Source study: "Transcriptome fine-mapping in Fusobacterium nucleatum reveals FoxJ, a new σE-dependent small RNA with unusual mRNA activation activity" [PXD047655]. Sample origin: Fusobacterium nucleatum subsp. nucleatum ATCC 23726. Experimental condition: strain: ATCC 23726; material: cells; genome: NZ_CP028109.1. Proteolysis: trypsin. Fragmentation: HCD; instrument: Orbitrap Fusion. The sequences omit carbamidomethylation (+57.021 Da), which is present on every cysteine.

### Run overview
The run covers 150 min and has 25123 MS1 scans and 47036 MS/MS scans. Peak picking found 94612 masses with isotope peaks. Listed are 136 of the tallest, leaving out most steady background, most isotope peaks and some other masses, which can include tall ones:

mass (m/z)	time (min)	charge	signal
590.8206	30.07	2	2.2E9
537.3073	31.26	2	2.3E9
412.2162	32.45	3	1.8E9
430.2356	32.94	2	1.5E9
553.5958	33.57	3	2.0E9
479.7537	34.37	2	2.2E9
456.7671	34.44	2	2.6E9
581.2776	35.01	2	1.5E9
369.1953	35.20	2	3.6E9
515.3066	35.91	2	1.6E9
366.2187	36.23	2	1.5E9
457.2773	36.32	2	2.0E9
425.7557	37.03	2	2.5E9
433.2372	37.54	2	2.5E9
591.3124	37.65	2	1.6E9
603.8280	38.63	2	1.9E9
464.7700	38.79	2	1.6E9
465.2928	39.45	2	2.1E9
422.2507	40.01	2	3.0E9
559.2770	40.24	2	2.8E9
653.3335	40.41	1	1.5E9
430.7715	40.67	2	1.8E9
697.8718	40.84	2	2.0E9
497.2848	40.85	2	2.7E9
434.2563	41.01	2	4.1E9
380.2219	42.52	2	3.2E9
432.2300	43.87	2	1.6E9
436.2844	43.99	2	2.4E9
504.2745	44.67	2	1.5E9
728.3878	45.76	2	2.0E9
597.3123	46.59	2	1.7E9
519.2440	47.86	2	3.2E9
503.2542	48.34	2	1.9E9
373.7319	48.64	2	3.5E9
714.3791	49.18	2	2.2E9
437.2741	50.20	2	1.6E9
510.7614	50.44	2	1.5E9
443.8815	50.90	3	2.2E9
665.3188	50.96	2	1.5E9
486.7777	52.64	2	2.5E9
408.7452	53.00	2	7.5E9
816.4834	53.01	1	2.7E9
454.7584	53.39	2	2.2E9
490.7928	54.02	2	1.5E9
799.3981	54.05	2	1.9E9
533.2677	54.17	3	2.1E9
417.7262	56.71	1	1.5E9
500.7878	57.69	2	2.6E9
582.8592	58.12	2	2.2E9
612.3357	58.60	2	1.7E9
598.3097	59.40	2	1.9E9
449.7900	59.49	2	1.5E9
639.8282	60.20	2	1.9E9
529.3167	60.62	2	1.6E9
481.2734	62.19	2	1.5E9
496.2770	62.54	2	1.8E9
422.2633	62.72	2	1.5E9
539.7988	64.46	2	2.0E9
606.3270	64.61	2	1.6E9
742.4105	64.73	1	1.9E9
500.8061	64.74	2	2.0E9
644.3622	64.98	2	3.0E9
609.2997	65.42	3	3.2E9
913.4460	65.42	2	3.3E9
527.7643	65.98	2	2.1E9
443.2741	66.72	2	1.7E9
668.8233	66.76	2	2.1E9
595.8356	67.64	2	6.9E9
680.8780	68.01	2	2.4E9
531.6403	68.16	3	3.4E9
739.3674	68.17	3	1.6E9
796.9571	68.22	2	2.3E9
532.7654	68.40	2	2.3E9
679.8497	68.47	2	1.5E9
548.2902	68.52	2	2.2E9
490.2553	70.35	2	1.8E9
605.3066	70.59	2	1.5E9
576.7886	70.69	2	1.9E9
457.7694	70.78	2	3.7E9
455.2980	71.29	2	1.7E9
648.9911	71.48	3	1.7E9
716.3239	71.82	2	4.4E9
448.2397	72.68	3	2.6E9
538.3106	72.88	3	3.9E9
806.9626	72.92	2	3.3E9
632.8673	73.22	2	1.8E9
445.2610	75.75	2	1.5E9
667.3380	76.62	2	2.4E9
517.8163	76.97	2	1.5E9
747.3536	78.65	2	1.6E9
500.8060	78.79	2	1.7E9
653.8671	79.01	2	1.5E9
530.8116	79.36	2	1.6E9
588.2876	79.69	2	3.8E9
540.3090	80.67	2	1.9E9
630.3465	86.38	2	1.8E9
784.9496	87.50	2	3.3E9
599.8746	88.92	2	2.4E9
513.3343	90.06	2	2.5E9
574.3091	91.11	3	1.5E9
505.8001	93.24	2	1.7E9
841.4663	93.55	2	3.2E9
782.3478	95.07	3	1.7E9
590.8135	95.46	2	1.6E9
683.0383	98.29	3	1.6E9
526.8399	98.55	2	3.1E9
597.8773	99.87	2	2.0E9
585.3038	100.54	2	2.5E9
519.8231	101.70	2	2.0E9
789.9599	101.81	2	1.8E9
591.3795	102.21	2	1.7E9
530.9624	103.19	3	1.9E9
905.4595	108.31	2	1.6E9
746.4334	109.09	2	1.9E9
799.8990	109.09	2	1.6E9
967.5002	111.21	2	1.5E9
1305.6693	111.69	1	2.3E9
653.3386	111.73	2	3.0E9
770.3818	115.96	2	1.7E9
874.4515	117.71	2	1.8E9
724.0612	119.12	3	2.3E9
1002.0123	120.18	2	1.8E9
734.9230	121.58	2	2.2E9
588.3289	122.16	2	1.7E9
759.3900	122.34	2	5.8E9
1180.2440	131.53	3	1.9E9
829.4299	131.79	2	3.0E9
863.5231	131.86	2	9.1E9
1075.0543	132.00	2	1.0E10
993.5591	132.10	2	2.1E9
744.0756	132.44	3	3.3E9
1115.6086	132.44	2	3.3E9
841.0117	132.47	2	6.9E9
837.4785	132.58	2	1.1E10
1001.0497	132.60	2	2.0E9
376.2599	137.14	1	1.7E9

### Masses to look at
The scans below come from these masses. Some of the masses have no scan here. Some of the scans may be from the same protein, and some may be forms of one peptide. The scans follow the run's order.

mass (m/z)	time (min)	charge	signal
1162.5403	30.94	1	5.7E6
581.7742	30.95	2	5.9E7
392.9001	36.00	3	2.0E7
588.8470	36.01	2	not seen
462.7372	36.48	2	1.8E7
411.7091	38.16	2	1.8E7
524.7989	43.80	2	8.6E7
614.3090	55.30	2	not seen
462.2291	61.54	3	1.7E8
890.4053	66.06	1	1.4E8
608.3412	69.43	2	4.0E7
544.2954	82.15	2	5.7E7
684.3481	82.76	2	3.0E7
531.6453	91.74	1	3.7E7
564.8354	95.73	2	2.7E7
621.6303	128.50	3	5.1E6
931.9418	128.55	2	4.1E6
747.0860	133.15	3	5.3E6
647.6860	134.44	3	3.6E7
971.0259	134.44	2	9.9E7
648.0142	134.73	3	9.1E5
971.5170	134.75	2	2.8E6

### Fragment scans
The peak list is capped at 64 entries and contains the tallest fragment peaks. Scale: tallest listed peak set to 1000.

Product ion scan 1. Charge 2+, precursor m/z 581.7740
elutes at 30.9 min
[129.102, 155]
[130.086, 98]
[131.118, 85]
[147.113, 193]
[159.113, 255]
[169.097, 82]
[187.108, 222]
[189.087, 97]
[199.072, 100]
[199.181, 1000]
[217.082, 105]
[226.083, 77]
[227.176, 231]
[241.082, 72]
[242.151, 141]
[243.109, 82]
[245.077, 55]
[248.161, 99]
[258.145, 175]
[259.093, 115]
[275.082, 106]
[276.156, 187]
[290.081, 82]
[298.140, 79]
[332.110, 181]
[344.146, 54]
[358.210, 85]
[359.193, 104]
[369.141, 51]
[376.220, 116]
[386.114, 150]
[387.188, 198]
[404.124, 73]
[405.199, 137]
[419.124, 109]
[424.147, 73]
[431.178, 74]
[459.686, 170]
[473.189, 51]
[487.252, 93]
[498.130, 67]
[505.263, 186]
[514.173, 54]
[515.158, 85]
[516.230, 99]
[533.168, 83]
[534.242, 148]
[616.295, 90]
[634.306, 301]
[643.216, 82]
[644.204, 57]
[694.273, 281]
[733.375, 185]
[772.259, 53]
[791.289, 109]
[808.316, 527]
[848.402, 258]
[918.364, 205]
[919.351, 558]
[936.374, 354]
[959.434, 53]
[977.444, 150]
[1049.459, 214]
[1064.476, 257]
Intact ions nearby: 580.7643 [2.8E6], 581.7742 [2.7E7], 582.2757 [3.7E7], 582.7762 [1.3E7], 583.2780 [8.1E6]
Hits: {"ILQNCEEEK": "99%"}
Protein: RNA-binding protein, YhbY family (HMPREF0397_1142, D5RD57)
Assigned peaks:
199.181	a(2)
919.351	y(7)-NH3
808.316	y(6)
936.374	y(7)
694.273	y(5)
227.176	b(2)
1049.459	y(8)
918.364	y(7)-H2O
387.188	y(3)-H2O
147.113	y(1)
276.156	y(2)
258.145	y(2)-H2O
459.686	y(7)-H2O++
129.102	y(1)-H2O
386.114	int(NCE-H2O)
534.242	y(4)
242.151	int(LQ)
405.199	y(3)
259.093	int(EE)
791.289	y(6)-NH3
419.124	int(CEE)
275.082	int(NC)
516.230	y(4)-H2O
130.086	y(1)-NH3
533.168	int(NCEE)
290.081	int(CE)
243.109	int(QN)
404.124	int(NCE)
241.082	int(EE-H2O)

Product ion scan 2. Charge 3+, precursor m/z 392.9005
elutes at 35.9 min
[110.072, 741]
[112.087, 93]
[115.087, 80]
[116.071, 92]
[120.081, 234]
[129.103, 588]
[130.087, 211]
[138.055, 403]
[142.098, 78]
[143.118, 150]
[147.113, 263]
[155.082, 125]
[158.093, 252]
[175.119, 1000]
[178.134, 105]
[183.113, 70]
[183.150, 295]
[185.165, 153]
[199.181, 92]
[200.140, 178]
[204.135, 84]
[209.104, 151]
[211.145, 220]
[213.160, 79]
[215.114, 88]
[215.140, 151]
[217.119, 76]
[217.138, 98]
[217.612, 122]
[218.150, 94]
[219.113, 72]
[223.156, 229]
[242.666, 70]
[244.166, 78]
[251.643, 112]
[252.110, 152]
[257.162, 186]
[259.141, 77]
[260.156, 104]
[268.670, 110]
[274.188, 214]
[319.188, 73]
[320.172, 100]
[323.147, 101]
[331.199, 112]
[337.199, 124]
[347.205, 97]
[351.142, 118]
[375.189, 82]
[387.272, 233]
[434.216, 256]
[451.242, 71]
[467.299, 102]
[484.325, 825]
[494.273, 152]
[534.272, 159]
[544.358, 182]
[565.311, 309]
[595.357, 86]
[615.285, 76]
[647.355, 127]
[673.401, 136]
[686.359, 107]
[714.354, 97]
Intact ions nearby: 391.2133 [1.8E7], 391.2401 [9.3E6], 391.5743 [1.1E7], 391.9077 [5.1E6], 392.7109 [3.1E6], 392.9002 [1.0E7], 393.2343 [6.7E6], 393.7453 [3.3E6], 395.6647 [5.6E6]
Hits: {"KAHNLEPIVR": "99%"}
Protein: RNA-binding protein, YhbY family (HMPREF0397_1142, D5RD57)
Assigned peaks:
175.119	y(1)
484.325	y(4)
110.072	immonium H
183.150	int(PI-CO)
434.216	b(4)-NH3
158.093	y(1)-NH3
387.272	y(3)
211.145	int(PI)
274.188	y(2)
257.162	y(2)-NH3
200.140	b(2)
185.165	int(IV-CO)
252.110	int(HN)
209.104	int(AH)
337.199	b(3)
217.612	b(4)-NH3++
467.299	y(4)-NH3
323.147	int(AHN)
320.172	b(3)-NH3
112.087	immonium R-NH3
595.357	y(5)-H2O
213.160	int(IV)
217.119	b(4)-H2O++
319.188	b(3)-H2O
451.242	b(4)
183.113	b(2)-NH3
242.666	y(4)++

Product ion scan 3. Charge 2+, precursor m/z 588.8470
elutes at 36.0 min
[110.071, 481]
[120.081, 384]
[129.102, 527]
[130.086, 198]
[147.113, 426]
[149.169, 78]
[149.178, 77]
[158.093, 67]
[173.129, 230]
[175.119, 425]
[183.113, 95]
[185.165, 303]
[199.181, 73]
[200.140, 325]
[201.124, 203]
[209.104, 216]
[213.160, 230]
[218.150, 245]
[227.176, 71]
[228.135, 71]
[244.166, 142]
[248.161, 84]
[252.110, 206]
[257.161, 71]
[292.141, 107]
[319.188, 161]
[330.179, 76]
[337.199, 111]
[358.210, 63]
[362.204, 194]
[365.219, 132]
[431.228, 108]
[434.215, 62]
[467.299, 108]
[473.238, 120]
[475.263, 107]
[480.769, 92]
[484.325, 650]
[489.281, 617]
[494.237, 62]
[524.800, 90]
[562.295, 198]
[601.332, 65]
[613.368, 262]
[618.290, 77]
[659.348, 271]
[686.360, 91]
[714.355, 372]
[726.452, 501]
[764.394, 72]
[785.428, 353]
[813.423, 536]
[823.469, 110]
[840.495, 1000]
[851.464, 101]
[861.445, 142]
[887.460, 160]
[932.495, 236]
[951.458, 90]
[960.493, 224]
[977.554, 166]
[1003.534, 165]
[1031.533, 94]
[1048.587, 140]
Same neutral mass as scan 2, at another charge and at about the same time. Recurring here: that scan's b(2), b(3), y(1) and y(4).
Hits: {"KAHNLEPIVR": "99%"}
Protein: RNA-binding protein, YhbY family (HMPREF0397_1142, D5RD57)
Assigned peaks:
840.495	y(7)
484.325	y(4)
489.281	y(8)++
726.452	y(6)
110.071	immonium H
175.119	y(1)
200.140	b(2)
185.165	int(IV-CO)
613.368	y(5)
213.160	int(IV)
209.104	int(AH)
252.110	int(HN)
977.554	y(8)
319.188	b(3)-H2O
1048.587	y(9)
337.199	b(3)
823.469	y(7)-NH3
467.299	y(4)-NH3
183.113	b(2)-NH3
480.769	y(8)-NH3++
524.800	y(9)++
228.135	int(NL)
257.161	y(2)-NH3
158.093	y(1)-NH3
434.215	b(4)-NH3
494.237	int(HNLE)
Looks chimeric with: VNRESGAVFAK (2+), giving y(1) 147.113, y(2) 218.150, y(3) 365.219, b(7) 714.355, b(8) 813.423, b(9) 960.493, b(10) 1031.533

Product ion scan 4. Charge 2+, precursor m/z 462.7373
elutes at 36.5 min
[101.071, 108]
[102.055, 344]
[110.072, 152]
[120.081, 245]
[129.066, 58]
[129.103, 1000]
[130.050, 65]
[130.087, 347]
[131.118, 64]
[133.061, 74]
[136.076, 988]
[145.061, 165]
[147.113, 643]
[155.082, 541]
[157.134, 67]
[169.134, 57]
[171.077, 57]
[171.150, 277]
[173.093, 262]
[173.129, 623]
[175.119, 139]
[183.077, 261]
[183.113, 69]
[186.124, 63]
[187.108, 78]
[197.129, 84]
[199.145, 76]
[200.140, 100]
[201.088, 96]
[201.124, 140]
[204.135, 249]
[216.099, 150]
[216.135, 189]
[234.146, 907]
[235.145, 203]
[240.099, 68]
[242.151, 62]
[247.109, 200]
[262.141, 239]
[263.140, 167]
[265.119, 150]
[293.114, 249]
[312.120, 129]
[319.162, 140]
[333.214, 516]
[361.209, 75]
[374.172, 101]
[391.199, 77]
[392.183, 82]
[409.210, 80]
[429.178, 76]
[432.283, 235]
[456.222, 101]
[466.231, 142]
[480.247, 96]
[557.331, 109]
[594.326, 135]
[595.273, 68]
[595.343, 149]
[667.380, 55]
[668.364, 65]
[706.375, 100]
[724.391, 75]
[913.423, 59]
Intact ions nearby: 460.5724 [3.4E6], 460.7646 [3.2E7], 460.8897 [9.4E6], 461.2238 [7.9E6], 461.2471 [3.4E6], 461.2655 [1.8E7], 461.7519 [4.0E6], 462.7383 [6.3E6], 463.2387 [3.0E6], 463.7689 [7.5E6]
Hits: {"EAEYVVSK": "99%"}
Protein: RelA/SpoT domain protein (HMPREF0397_1601, D5REG6)
Assigned peaks:
129.103	y(1)-H2O
136.076	immonium Y
234.146	y(2)
147.113	y(1)
333.214	y(3)
130.087	y(1)-NH3
102.055	a(1)
171.150	int(VV-CO)
173.093	a(2)
183.077	b(2)-H2O
293.114	int(EY)
432.283	y(4)
235.145	int(YV-CO)
216.135	y(2)-H2O
263.140	int(YV)
265.119	int(EY-CO)
595.343	y(5)
312.120	b(3)-H2O
374.172	int(EYV-H2O)
706.375	y(6)-H2O
201.088	b(2)
392.183	int(EYV)
187.108	int(VS)
199.145	int(VV)
724.391	y(6)

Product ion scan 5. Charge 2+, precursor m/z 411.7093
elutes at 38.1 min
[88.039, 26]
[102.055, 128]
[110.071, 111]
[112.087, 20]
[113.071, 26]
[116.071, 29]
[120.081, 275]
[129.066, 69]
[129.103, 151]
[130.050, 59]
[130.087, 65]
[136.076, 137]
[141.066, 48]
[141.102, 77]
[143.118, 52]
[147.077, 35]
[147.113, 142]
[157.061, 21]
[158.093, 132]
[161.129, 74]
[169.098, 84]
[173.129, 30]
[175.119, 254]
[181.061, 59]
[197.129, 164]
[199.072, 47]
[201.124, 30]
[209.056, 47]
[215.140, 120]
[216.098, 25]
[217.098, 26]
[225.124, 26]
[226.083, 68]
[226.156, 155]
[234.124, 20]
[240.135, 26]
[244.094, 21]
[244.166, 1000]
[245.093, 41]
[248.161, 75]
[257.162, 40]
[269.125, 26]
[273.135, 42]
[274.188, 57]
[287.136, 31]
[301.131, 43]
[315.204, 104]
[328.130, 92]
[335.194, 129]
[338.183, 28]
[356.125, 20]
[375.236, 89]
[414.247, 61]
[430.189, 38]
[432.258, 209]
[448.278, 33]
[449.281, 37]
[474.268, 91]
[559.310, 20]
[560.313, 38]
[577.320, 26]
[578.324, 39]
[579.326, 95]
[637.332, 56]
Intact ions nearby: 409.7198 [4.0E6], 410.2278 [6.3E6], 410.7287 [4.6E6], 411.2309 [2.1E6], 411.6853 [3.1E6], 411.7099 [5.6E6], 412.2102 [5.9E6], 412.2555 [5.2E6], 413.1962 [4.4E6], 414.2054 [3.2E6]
Hits: {"ENFGTVR": "99%"}
Protein: RelA/SpoT domain protein (HMPREF0397_1601, D5REG6)
Assigned peaks:
120.081	immonium F
175.119	y(1)
432.258	y(4)
158.093	y(1)-NH3
102.055	a(1)
579.326	y(5)
375.236	y(3)
226.083	b(2)-H2O
414.247	y(4)-H2O
274.188	y(2)
257.162	y(2)-NH3
338.183	y(6)-H2O++
216.098	a(2)
244.094	b(2)
112.087	immonium R-NH3

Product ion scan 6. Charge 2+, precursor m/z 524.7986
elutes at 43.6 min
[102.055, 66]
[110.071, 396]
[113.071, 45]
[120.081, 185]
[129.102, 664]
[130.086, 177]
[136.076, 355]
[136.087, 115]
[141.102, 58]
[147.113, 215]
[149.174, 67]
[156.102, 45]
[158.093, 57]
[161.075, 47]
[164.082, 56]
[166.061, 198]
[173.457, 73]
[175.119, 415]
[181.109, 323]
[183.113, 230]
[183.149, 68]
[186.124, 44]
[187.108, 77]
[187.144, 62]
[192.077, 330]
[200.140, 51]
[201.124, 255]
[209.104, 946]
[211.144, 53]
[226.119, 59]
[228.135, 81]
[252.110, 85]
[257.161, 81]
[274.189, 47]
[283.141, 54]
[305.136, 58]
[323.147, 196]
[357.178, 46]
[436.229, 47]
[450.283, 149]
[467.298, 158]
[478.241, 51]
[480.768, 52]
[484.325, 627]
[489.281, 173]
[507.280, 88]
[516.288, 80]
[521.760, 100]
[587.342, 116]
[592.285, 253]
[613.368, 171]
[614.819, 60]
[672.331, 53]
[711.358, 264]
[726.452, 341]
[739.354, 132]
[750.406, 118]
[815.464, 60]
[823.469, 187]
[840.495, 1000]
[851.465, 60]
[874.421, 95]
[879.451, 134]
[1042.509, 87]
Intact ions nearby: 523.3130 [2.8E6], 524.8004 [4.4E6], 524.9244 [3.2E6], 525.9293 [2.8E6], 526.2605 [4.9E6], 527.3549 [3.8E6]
Relative to scan 3, the neutral mass is about 128.10 Da lighter. Recurring here: scan 3's y(1), y(4), y(5), y(6), y(7) and y(8)++. Moved by the same mass: scan 3's b(3) to 209.104 (b(2) here).
Hits: {"AHNLEPIVR": "99%"}
Protein: RNA-binding protein, YhbY family (HMPREF0397_1142, D5RD57)
Assigned peaks:
840.495	y(7)
209.104	b(2)
484.325	y(4)
175.119	y(1)
110.071	immonium H
726.452	y(6)
181.109	a(2)
323.147	b(3)
823.469	y(7)-NH3
489.281	y(8)++
613.368	y(5)
467.298	y(4)-NH3
252.110	int(HN)
228.135	int(NL)
257.161	y(2)-NH3
516.288	precursor-NH3++
183.149	int(PI-CO)
102.055	immonium E
305.136	b(3)-H2O
158.093	y(1)-NH3
283.141	b(5)++
211.144	int(PI)
480.768	y(8)-NH3++
200.140	int(NL-CO)
436.229	b(4)
274.189	y(2)
357.178	int(NLE)

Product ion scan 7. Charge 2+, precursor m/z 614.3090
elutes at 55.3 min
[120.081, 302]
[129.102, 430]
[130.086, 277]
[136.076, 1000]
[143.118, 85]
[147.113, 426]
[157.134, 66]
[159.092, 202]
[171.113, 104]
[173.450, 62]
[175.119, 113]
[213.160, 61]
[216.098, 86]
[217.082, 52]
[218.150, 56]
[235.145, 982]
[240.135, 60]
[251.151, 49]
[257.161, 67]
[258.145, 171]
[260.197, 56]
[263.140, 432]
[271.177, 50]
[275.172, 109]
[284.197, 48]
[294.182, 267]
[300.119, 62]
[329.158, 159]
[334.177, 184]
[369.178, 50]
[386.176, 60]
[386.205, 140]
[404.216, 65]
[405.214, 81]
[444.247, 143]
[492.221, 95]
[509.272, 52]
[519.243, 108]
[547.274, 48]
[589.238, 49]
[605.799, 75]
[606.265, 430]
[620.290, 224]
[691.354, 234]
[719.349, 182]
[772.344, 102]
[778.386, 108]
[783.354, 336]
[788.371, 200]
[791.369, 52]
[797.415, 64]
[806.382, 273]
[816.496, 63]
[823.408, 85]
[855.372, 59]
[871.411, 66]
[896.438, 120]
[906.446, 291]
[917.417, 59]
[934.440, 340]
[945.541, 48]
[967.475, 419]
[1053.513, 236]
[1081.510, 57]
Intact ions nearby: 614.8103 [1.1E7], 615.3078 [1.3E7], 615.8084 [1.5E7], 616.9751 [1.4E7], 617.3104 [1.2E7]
Hits: {"RGDYNLSQFK": "99%"}
Protein: RelA/SpoT domain protein (HMPREF0397_1601, D5REG6)
Assigned peaks:
136.076	immonium Y
129.102	y(1)-H2O
606.265	b(5)
147.113	y(1)
934.440	b(8)
120.081	immonium F
906.446	a(8)
130.086	y(1)-NH3
806.382	b(7)
294.182	y(2)
1053.513	a(9)
691.354	a(6)
788.371	b(7)-H2O
719.349	b(6)
329.158	b(3)
778.386	a(7)
492.221	b(4)
216.098	int(SQ)
405.214	y(3)-NH3
605.799	precursor-NH3++
917.417	b(8)-NH3
1081.510	b(9)
509.272	y(4)
589.238	b(5)-NH3

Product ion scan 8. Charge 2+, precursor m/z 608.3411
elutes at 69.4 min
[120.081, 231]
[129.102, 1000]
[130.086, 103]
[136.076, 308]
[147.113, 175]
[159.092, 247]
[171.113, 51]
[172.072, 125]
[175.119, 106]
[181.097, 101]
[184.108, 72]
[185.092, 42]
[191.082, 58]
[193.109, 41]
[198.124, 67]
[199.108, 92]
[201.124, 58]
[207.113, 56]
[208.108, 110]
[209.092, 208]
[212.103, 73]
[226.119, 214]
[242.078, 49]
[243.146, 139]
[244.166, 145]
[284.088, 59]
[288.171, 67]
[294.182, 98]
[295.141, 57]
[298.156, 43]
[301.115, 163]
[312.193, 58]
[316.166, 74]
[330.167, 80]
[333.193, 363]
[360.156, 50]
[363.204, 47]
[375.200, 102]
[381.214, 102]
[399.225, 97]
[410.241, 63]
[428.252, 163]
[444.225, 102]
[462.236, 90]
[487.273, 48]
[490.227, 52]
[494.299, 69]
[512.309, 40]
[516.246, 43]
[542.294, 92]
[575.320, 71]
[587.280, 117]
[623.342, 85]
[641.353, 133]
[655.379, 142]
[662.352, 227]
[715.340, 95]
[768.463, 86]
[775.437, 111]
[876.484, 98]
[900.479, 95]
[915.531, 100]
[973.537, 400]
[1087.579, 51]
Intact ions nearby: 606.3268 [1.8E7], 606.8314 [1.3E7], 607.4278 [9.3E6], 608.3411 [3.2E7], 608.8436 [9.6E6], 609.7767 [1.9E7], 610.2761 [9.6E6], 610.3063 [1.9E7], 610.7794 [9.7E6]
Hits: {"KNPTISLEWK": "99%"}
Protein: RNA-binding protein, YhbY family (HMPREF0397_1142, D5RD57)
Assigned peaks:
129.102	y(1)-H2O
973.537	y(8)
333.193	y(2)
159.092	immonium W
662.352	y(5)
226.119	b(2)-NH3
147.113	y(1)
243.146	b(2)
641.353	int(PTISLE)
775.437	y(6)
130.086	y(1)-NH3
444.225	y(3)-H2O
294.182	int(PTI-H2O)
876.484	y(7)
399.225	int(PTIS)
462.236	y(3)
330.167	int(SLE)
316.166	y(2)-NH3
575.320	y(4)
312.193	int(PTI)
1087.579	y(9)
487.273	y(8)++
516.246	int(SLEW)
512.309	int(PTISL)
Looks chimeric with: NGEFILNPSPK (2+), giving b(2) 172.072, y(2) 244.166, b(3) 301.115, y(4) 428.252, y(5) 542.294, y(6) 655.379, y(7) 768.463, y(8) 915.531

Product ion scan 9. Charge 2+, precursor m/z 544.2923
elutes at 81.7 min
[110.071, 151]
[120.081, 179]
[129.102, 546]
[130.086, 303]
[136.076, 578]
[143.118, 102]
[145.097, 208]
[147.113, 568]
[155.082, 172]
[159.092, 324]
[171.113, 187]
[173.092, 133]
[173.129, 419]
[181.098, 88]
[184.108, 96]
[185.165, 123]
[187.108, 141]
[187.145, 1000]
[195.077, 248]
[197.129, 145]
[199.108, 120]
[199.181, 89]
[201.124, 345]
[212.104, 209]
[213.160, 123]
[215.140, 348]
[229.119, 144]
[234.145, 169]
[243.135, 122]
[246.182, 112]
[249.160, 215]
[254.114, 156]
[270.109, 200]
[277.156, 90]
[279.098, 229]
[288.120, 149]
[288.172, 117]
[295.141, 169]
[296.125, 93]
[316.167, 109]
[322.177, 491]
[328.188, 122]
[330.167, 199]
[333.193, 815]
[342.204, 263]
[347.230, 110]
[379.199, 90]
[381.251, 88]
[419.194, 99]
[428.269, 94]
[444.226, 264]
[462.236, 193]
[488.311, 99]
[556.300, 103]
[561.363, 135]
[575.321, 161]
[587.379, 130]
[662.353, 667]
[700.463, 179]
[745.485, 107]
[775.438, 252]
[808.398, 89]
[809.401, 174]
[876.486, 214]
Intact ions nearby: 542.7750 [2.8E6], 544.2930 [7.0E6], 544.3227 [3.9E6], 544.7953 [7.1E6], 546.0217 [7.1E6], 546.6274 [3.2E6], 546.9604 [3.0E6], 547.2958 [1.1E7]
Compared with scan 8, the neutral mass is about 128.10 Da lighter. The peaks in common include scan 8's y(1), y(2), y(3), y(4), y(5), y(6) and y(7).
Hits: {"NPTISLEWK": "99%"}
Protein: RNA-binding protein, YhbY family (HMPREF0397_1142, D5RD57)
Assigned peaks:
333.193	y(2)
662.353	y(5)
147.113	y(1)
129.102	y(1)-H2O
159.092	immonium W
130.086	y(1)-NH3
444.226	y(3)-H2O
775.438	y(6)
195.077	b(2)-NH3
876.486	y(7)
212.104	b(2)
330.167	int(SLE)
462.236	y(3)
295.141	b(3)-H2O
575.321	y(4)
316.167	y(2)-NH3
184.108	a(2)
296.125	b(3)-NH3

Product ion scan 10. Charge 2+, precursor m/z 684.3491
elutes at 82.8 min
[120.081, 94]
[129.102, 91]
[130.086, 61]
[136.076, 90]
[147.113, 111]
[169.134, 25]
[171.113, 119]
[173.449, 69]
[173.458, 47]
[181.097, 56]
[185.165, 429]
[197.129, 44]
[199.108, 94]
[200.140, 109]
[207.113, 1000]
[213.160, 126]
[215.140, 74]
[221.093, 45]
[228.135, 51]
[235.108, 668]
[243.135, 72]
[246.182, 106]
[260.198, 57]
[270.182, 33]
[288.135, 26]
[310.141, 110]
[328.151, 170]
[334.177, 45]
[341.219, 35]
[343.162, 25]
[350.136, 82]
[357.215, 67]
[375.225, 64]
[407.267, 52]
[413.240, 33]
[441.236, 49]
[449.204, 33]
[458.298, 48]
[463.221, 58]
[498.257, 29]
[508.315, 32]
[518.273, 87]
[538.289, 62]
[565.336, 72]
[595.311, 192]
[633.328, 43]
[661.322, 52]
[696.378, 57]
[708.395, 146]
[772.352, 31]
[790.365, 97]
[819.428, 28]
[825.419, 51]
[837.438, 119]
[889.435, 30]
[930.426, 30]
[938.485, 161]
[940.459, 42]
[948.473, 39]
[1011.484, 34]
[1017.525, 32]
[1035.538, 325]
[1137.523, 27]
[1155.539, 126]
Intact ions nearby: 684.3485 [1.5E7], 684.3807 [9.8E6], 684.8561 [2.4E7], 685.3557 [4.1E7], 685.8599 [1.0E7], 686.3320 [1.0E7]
Hits: {"IVGSADEMGTFLK": "99%"}
Protein: RelA/SpoT domain protein (HMPREF0397_1601, D5REG6)
Assigned peaks:
185.165	a(2)
213.160	b(2)
1155.539	y(11)
147.113	y(1)
120.081	immonium F
129.102	y(1)-H2O
565.336	y(5)
357.215	b(4)
130.086	y(1)-NH3
260.198	y(2)
696.378	y(6)
407.267	y(3)
825.419	y(7)
1011.484	y(9)
270.182	b(3)
508.315	y(4)
1137.523	y(11)-H2O
Looks chimeric with: SFVPTEIGYEVK (2+), giving b(2) 235.108, y(2) 246.182, b(3) 334.177, y(3) 375.225, y(4) 538.289, y(5) 595.311, b(6) 661.322, y(6) 708.395, y(7) 837.438, y(8) 938.485, y(9) 1035.538

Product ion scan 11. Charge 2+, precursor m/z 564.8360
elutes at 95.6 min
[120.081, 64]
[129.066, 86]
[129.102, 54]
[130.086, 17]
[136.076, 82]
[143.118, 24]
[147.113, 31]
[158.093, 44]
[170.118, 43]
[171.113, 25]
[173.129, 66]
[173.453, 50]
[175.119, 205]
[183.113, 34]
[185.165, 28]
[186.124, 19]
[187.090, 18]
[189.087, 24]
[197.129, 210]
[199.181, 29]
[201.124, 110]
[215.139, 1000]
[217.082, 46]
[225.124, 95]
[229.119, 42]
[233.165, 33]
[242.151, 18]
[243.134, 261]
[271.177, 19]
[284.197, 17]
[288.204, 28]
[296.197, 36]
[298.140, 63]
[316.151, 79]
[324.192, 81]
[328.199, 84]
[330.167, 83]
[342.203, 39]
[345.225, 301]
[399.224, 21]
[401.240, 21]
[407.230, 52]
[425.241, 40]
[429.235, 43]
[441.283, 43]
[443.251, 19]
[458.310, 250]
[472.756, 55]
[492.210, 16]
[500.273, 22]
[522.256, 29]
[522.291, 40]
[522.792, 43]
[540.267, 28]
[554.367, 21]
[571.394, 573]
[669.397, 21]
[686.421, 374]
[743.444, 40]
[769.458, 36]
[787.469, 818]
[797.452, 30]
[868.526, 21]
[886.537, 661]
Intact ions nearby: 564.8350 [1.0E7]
Hits: {"EIVTDLIGIR": "99%"}
Protein: RelA/SpoT domain protein (HMPREF0397_1601, D5REG6)
Assigned peaks:
215.139	a(2)
787.469	y(7)
886.537	y(8)
571.394	y(5)
686.421	y(6)
345.225	y(3)
243.134	b(2)
458.310	y(4)
175.119	y(1)
201.124	int(VT)
225.124	b(2)-H2O
328.199	y(3)-NH3
330.167	int(TDL)
324.192	b(3)-H2O
316.151	int(VTD)
173.129	int(VT-CO)
298.140	int(VTD-H2O)
217.082	int(TD)
158.093	y(1)-NH3
429.235	int(IVTD)
441.283	y(4)-NH3
229.119	int(DL)
425.241	b(4)-H2O
342.203	b(3)
769.458	y(7)-H2O
183.113	int(VT-H2O)
540.267	b(5)-H2O
288.204	y(2)
171.113	int(IG)
143.118	int(IG-CO)
189.087	int(TD-CO)
399.224	int(DLIG)
669.397	y(6)-NH3
554.367	y(5)-NH3
868.526	y(8)-H2O
443.251	b(4)
271.177	y(2)-NH3
284.197	int(LIG)

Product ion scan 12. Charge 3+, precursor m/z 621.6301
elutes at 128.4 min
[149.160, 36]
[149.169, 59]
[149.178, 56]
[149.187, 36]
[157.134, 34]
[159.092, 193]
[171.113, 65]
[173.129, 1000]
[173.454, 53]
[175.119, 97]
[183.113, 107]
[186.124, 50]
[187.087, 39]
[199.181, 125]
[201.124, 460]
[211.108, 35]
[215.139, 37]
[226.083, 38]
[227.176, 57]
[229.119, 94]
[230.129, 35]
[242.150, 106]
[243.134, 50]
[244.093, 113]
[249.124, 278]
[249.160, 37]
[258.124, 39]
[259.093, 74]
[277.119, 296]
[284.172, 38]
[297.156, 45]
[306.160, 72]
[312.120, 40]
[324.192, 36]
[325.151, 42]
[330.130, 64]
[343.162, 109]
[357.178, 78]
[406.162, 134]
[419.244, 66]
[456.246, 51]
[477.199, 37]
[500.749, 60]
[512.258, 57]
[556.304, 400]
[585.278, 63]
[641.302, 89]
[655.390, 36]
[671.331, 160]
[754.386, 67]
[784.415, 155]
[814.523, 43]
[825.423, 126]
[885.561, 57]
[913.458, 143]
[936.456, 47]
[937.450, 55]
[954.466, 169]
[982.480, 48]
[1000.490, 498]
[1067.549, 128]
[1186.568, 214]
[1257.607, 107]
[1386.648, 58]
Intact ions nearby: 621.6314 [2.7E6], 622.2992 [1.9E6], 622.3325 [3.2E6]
Hits: {"TVFEEAWSEIDHIMR": "99%"}
Protein: RelA/SpoT domain protein (HMPREF0397_1601, D5REG6)
Assigned peaks:
173.129	a(2)
1000.490	y(8)
201.124	b(2)
556.304	y(4)
277.119	int(FE)
249.124	int(FE-CO)
1186.568	y(9)
159.092	immonium W
671.331	y(5)
784.415	y(6)
913.458	y(7)
406.162	int(FEE)
183.113	b(2)-H2O
1257.607	y(10)
175.119	y(1)
259.093	int(EE)
306.160	y(2)
419.244	y(3)
330.130	int(EEA)
585.278	y(9)-NH3++
500.749	y(8)++
1386.648	y(11)
243.134	int(EI)
982.480	y(8)-H2O
312.120	int(EEA-H2O)
258.124	int(AW)
215.139	int(EI-CO)
477.199	int(FEEA)
230.129	int(AW-CO)
Looks chimeric with: EVLIENVIEAIENNHK (3+), giving b(2) 229.119, y(2) 284.172, y(4) 512.258, y(5) 641.302, y(6) 754.386, y(7) 825.423, y(8) 954.466, y(9) 1067.549

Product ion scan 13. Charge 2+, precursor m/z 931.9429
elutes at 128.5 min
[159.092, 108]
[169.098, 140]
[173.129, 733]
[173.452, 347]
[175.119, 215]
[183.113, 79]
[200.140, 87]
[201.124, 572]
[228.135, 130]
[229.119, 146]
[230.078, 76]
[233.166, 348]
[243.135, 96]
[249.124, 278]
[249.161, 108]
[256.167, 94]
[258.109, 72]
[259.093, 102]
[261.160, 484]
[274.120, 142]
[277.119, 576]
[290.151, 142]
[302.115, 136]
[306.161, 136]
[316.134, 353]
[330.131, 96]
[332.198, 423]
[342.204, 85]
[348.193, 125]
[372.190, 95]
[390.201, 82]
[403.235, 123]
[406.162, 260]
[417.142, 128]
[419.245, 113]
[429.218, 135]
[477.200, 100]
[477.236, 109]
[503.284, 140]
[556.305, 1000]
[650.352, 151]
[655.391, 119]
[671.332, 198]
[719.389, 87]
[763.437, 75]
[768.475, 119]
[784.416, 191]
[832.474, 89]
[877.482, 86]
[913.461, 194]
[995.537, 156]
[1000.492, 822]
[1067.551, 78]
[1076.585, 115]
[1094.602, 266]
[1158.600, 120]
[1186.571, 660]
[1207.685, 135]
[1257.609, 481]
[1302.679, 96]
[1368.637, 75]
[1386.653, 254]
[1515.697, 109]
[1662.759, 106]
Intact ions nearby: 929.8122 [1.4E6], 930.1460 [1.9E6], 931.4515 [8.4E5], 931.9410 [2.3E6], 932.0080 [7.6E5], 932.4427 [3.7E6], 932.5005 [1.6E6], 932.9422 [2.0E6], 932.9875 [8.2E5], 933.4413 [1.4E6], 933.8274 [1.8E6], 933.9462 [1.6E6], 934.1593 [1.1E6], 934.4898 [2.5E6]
Same neutral mass as scan 12, at another charge and at about the same time. Recurring here: that scan's y(4), y(5), y(6), y(7), y(8), y(9), y(10) and y(11).
Hits: {"TVFEEAWSEIDHIMR": "99%"}
Protein: RelA/SpoT domain protein (HMPREF0397_1601, D5REG6)
Assigned peaks:
556.305	y(4)
1000.492	y(8)
173.129	a(2)
1186.571	y(9)
277.119	int(FE)
201.124	b(2)
1257.609	y(10)
249.124	int(FE-CO)
406.162	int(FEE)
1386.653	y(11)
175.119	y(1)
671.332	y(5)
913.461	y(7)
784.416	y(6)
229.119	int(ID)
274.120	int(WS)
306.161	y(2)
348.193	b(3)
419.245	y(3)
1515.697	y(12)
477.236	b(4)
159.092	immonium W
1662.759	y(13)
259.093	int(EE)
477.200	int(FEEA)
243.135	int(EI)
330.131	int(EEA)
183.113	b(2)-H2O
1368.637	y(11)-H2O

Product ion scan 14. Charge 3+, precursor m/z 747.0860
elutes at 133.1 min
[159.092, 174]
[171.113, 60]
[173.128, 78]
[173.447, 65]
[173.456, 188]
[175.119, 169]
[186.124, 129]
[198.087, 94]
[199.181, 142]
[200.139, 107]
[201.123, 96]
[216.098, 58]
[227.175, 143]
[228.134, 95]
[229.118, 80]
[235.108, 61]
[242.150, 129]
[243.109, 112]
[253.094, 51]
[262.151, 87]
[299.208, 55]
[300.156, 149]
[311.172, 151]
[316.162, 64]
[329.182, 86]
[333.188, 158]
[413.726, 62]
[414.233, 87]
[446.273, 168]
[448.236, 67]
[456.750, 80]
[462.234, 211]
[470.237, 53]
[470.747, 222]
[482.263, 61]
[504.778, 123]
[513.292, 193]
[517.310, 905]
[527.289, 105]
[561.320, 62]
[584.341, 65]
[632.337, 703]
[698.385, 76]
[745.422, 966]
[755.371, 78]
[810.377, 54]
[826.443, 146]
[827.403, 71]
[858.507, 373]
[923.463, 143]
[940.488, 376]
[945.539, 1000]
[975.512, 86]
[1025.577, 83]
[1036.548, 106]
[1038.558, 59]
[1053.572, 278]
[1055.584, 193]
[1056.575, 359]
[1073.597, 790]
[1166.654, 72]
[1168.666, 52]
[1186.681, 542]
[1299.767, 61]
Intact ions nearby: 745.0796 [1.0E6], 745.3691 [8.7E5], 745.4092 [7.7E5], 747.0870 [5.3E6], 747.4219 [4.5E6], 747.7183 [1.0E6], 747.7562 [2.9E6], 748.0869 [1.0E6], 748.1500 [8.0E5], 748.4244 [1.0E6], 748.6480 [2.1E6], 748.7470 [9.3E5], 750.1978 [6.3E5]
Hits: {"IGKDGLNQNIIQSILDAIASR": "99%"}
Protein: RNA-binding protein, YhbY family (HMPREF0397_1142, D5RD57)
Assigned peaks:
945.539	y(9)
745.422	y(7)
517.310	y(5)
1073.597	y(10)
632.337	y(6)
1186.681	y(11)
940.488	b(9)
858.507	y(8)
1056.575	y(10)-NH3
1053.572	b(10)
470.747	b(9)++
462.234	b(9)-NH3++
1055.584	y(10)-H2O
175.119	y(1)
446.273	y(4)
333.188	y(3)
311.172	int(IQS-H2O)
300.156	int(LDA)
826.443	b(8)
923.463	b(9)-NH3
227.175	int(II)
199.181	int(II-CO)
242.150	int(IQ)
186.124	int(GK)
243.109	int(NQ)
200.139	int(LN-CO)
1036.548	b(10)-NH3
527.289	b(10)++
201.123	int(SI)
228.134	int(LN)
198.087	int(QS-H2O)
262.151	y(2)
414.233	b(4)
329.182	int(IQS)
1025.577	a(10)
229.118	int(LD)
173.128	int(SI-CO)
698.385	b(7)
1166.654	b(11)
584.341	b(6)
316.162	y(3)-NH3
413.726	b(8)++
1299.767	y(12)
171.113	b(2)
216.098	int(QS)
299.208	b(3)
470.237	int(LNQN)
1168.666	y(11)-H2O

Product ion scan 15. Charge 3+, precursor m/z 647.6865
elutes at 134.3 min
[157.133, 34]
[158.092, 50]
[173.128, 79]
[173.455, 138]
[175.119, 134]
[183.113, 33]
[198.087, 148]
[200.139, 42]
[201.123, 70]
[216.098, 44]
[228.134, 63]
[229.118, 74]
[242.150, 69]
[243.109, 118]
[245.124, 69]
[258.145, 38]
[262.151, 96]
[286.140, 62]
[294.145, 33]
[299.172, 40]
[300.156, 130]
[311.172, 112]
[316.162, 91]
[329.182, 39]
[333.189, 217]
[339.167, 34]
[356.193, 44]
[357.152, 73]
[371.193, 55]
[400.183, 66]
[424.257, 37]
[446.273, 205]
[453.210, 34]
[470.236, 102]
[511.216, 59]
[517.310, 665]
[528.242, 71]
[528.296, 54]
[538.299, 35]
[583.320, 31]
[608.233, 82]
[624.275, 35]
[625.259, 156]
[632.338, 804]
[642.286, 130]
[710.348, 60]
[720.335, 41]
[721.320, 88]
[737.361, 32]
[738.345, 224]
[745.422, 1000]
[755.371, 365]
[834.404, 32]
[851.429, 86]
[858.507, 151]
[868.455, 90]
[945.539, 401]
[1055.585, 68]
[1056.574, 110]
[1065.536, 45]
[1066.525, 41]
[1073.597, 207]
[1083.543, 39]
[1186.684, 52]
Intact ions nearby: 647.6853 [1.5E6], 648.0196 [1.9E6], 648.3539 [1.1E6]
Relative to scan 14, the neutral mass is about 298.20 Da lighter. Shared peaks include that scan's y(4), y(5), y(6), y(7), y(8), y(9), y(10) and y(11). Shifted by that mass: scan 14's b(6) to 286.140 (b(3) here), b(7) to 400.183 (b(4) here), b(8) to 528.242 (b(5) here), b(9) to 642.286 (b(6) here), b(10) to 755.371 (b(7) here).
Hits: {"DGLNQNIIQSILDAIASR": "99%"}
Protein: RNA-binding protein, YhbY family (HMPREF0397_1142, D5RD57)
Assigned peaks:
745.422	y(7)
632.338	y(6)
517.310	y(5)
945.539	y(9)
755.371	b(7)
738.345	b(7)-NH3
333.189	y(3)
1073.597	y(10)
446.273	y(4)
625.259	b(6)-NH3
858.507	y(8)
198.087	int(QS-H2O)
175.119	y(1)
300.156	int(LDA)
642.286	b(6)
243.109	int(NQ)
311.172	int(IQS-H2O)
1056.574	y(10)-NH3
470.236	int(LNQN)
262.151	y(2)
316.162	y(3)-NH3
868.455	b(8)
851.429	b(8)-NH3
173.128	int(SI-CO)
229.118	int(LD)
357.152	int(NQN)
528.242	b(5)
201.123	int(SI)
245.124	y(2)-NH3
242.150	int(IQ)
1055.585	y(10)-H2O
400.183	b(4)
228.134	int(LN)
286.140	b(3)
511.216	b(5)-NH3
371.193	int(DAIA)
528.296	y(10)-H2O++
1186.684	y(11)
158.092	y(1)-NH3
1065.536	b(10)-H2O
356.193	int(LNQ)
216.098	int(QS)
200.139	int(LN-CO)
1066.525	b(10)-NH3
329.182	int(IQS)
1083.543	b(10)
258.145	a(3)
624.275	b(6)-H2O
183.113	int(SI-H2O)
737.361	b(7)-H2O

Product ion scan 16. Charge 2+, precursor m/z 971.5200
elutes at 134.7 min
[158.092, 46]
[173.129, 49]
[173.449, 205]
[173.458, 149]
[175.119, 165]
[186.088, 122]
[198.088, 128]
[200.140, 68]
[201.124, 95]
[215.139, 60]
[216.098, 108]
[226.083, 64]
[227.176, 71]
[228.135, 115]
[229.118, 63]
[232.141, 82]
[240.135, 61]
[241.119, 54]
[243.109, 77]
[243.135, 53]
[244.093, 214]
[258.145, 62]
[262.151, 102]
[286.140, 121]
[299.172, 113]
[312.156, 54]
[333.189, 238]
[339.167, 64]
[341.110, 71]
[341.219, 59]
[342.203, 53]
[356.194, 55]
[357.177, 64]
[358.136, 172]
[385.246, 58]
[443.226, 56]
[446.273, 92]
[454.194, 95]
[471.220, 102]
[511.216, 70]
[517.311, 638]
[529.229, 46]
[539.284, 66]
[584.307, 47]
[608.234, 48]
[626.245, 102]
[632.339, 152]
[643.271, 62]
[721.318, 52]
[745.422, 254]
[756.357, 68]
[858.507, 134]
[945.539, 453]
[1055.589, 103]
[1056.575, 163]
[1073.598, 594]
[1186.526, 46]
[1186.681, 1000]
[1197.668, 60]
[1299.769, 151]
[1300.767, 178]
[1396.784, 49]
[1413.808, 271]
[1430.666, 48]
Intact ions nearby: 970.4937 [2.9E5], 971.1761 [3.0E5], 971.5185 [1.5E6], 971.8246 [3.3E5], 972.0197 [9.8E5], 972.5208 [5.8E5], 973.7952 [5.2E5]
Compared with scan 15, the neutral mass is about 0.99 Da heavier. Recurring here: scan 15's y(4), y(5), y(6), y(7), y(8), y(9), y(10) and y(11). Moved by the same mass: that scan's b(5) to 529.229, b(6) to 643.271, b(7) to 756.357.
Hits: {"DGLN[Deamidated]QNIIQSILDAIASR": "90%", "DGLNQ[Deamidated]NIIQSILDAIASR": "5%"}
Protein: RNA-binding protein, YhbY family (HMPREF0397_1142, D5RD57)
Assigned peaks under the best match:
1186.681	y(11)
517.311	y(5)
1073.598	y(10)
945.539	y(9)
1413.808	y(13)
745.422	y(7)
333.189	y(3)
244.093	int(N[Deamidated]Q)
1300.767	y(12) isotope
358.136	int(N[Deamidated]QN)
175.119	y(1)
1056.575	y(10)-NH3
632.339	y(6)
1299.769	y(12)
858.507	y(8)
198.088	int(QS-H2O)
286.140	b(3)
228.135	int(NI)
216.098	int(QS)
1055.589	y(10)-H2O
626.245	b(6)-NH3
262.151	y(2)
471.220	int(LN[Deamidated]QN)
201.124	int(SI)
446.273	y(4)
243.109	int(QN)
227.176	int(II)
511.216	b(5)-H2O
756.357	b(7)
200.140	int(NI-CO)
357.177	int(LN[Deamidated]Q)
229.118	int(LN[Deamidated])
258.145	a(3)
643.271	b(6)
341.219	int(NII)
356.194	int(QNI)
342.203	int(ILD)
173.129	int(SI-CO)
1396.784	y(13)-NH3
529.229	b(5)
158.092	y(1)-NH3

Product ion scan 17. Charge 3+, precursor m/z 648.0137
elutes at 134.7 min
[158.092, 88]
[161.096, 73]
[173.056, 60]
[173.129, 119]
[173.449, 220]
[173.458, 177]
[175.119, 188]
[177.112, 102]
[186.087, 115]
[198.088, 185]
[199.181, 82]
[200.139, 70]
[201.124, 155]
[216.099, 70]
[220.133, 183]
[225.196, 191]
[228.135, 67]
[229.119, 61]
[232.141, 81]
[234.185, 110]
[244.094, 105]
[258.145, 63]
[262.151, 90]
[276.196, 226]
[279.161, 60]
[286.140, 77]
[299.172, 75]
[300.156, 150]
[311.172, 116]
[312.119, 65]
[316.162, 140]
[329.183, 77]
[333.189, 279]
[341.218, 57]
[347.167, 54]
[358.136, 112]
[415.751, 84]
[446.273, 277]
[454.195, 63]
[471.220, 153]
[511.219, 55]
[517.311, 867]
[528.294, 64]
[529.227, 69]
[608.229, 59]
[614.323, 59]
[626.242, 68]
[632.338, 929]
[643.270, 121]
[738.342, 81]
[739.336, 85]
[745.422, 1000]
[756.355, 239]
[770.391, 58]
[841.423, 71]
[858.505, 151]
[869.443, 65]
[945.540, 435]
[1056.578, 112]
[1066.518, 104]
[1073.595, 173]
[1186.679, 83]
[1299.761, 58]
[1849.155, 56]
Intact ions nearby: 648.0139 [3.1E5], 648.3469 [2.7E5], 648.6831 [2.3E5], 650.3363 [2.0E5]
The same neutral mass as scan 16, at another charge and at about the same time. Shared peaks include that scan's y(5), y(6), y(7), y(8), y(9), y(10), y(11) and y(12).
Hits: {"DGLN[Deamidated]QNIIQSILDAIASR": "90%", "DGLNQ[Deamidated]NIIQSILDAIASR": "5%"}
Protein: RNA-binding protein, YhbY family (HMPREF0397_1142, D5RD57)
Assigned peaks under the best match:
745.422	y(7)
632.338	y(6)
517.311	y(5)
945.540	y(9)
333.189	y(3)
446.273	y(4)
756.355	b(7)
175.119	y(1)
198.088	int(QS-H2O)
1073.595	y(10)
201.124	int(SI)
471.220	int(LN[Deamidated]QN)
858.505	y(8)
300.156	int(LDA)
316.162	y(3)-NH3
643.270	b(6)
173.129	int(SI-CO)
311.172	int(IQS-H2O)
358.136	int(N[Deamidated]QN)
1056.578	y(10)-NH3
244.094	int(N[Deamidated]Q)
1066.518	b(10)-H2O
262.151	y(2)
158.092	y(1)-NH3
1186.679	y(11)
738.342	b(7)-H2O
329.183	int(IQS)
286.140	b(3)
200.139	int(NI-CO)
216.099	int(QS)
529.227	b(5)
626.242	b(6)-NH3
228.135	int(NI)
869.443	b(8)
528.294	y(10)-H2O++
258.145	a(3)
229.119	int(LN[Deamidated])
173.056	b(2)
614.323	y(6)-H2O
1299.761	y(12)
341.218	int(NII)
511.219	b(5)-H2O

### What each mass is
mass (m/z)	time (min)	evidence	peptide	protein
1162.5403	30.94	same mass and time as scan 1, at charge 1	ILQNCEEEK	RNA-binding protein, YhbY family (D5RD57)
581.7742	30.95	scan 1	ILQNCEEEK	RNA-binding protein, YhbY family (D5RD57)
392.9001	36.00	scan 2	KAHNLEPIVR	RNA-binding protein, YhbY family (D5RD57)
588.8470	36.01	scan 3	KAHNLEPIVR	RNA-binding protein, YhbY family (D5RD57)
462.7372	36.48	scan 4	EAEYVVSK	RelA/SpoT domain protein (D5REG6)
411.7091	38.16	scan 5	ENFGTVR	RelA/SpoT domain protein (D5REG6)
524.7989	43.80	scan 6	AHNLEPIVR	RNA-binding protein, YhbY family (D5RD57)
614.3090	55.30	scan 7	RGDYNLSQFK	RelA/SpoT domain protein (D5REG6)
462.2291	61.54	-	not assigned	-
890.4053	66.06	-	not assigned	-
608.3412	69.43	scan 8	KNPTISLEWK	RNA-binding protein, YhbY family (D5RD57)
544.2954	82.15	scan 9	NPTISLEWK	RNA-binding protein, YhbY family (D5RD57)
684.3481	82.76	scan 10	IVGSADEMGTFLK	RelA/SpoT domain protein (D5REG6)
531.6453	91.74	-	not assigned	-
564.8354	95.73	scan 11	EIVTDLIGIR	RelA/SpoT domain protein (D5REG6)
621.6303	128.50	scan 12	TVFEEAWSEIDHIMR	RelA/SpoT domain protein (D5REG6)
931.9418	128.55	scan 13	TVFEEAWSEIDHIMR	RelA/SpoT domain protein (D5REG6)
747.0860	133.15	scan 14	IGKDGLNQNIIQSILDAIASR	RNA-binding protein, YhbY family (D5RD57)
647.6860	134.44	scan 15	DGLNQNIIQSILDAIASR	RNA-binding protein, YhbY family (D5RD57)
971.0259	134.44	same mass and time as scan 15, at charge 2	DGLNQNIIQSILDAIASR	RNA-binding protein, YhbY family (D5RD57)
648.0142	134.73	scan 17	DGLN[Deamidated]QNIIQSILDAIASR (site uncertain)	RNA-binding protein, YhbY family (D5RD57)
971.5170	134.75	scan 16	DGLN[Deamidated]QNIIQSILDAIASR (site uncertain)	RNA-binding protein, YhbY family (D5RD57)

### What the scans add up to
- Scans 1, 2, 3, 6, 8, 9, 14, 15, 16 and 17: 7 peptides of RNA-binding protein, YhbY family (HMPREF0397_1142, D5RD57). These scans cover residues 12-42, 49-57 and 88-97 of its 99 residues.
- Scans 4, 5, 7, 10, 11, 12 and 13: 6 peptides of RelA/SpoT domain protein (HMPREF0397_1601, D5REG6). These scans cover residues 47-54, 97-106, 138-147, 189-203, 223-235 and 239-245 of its 259 residues.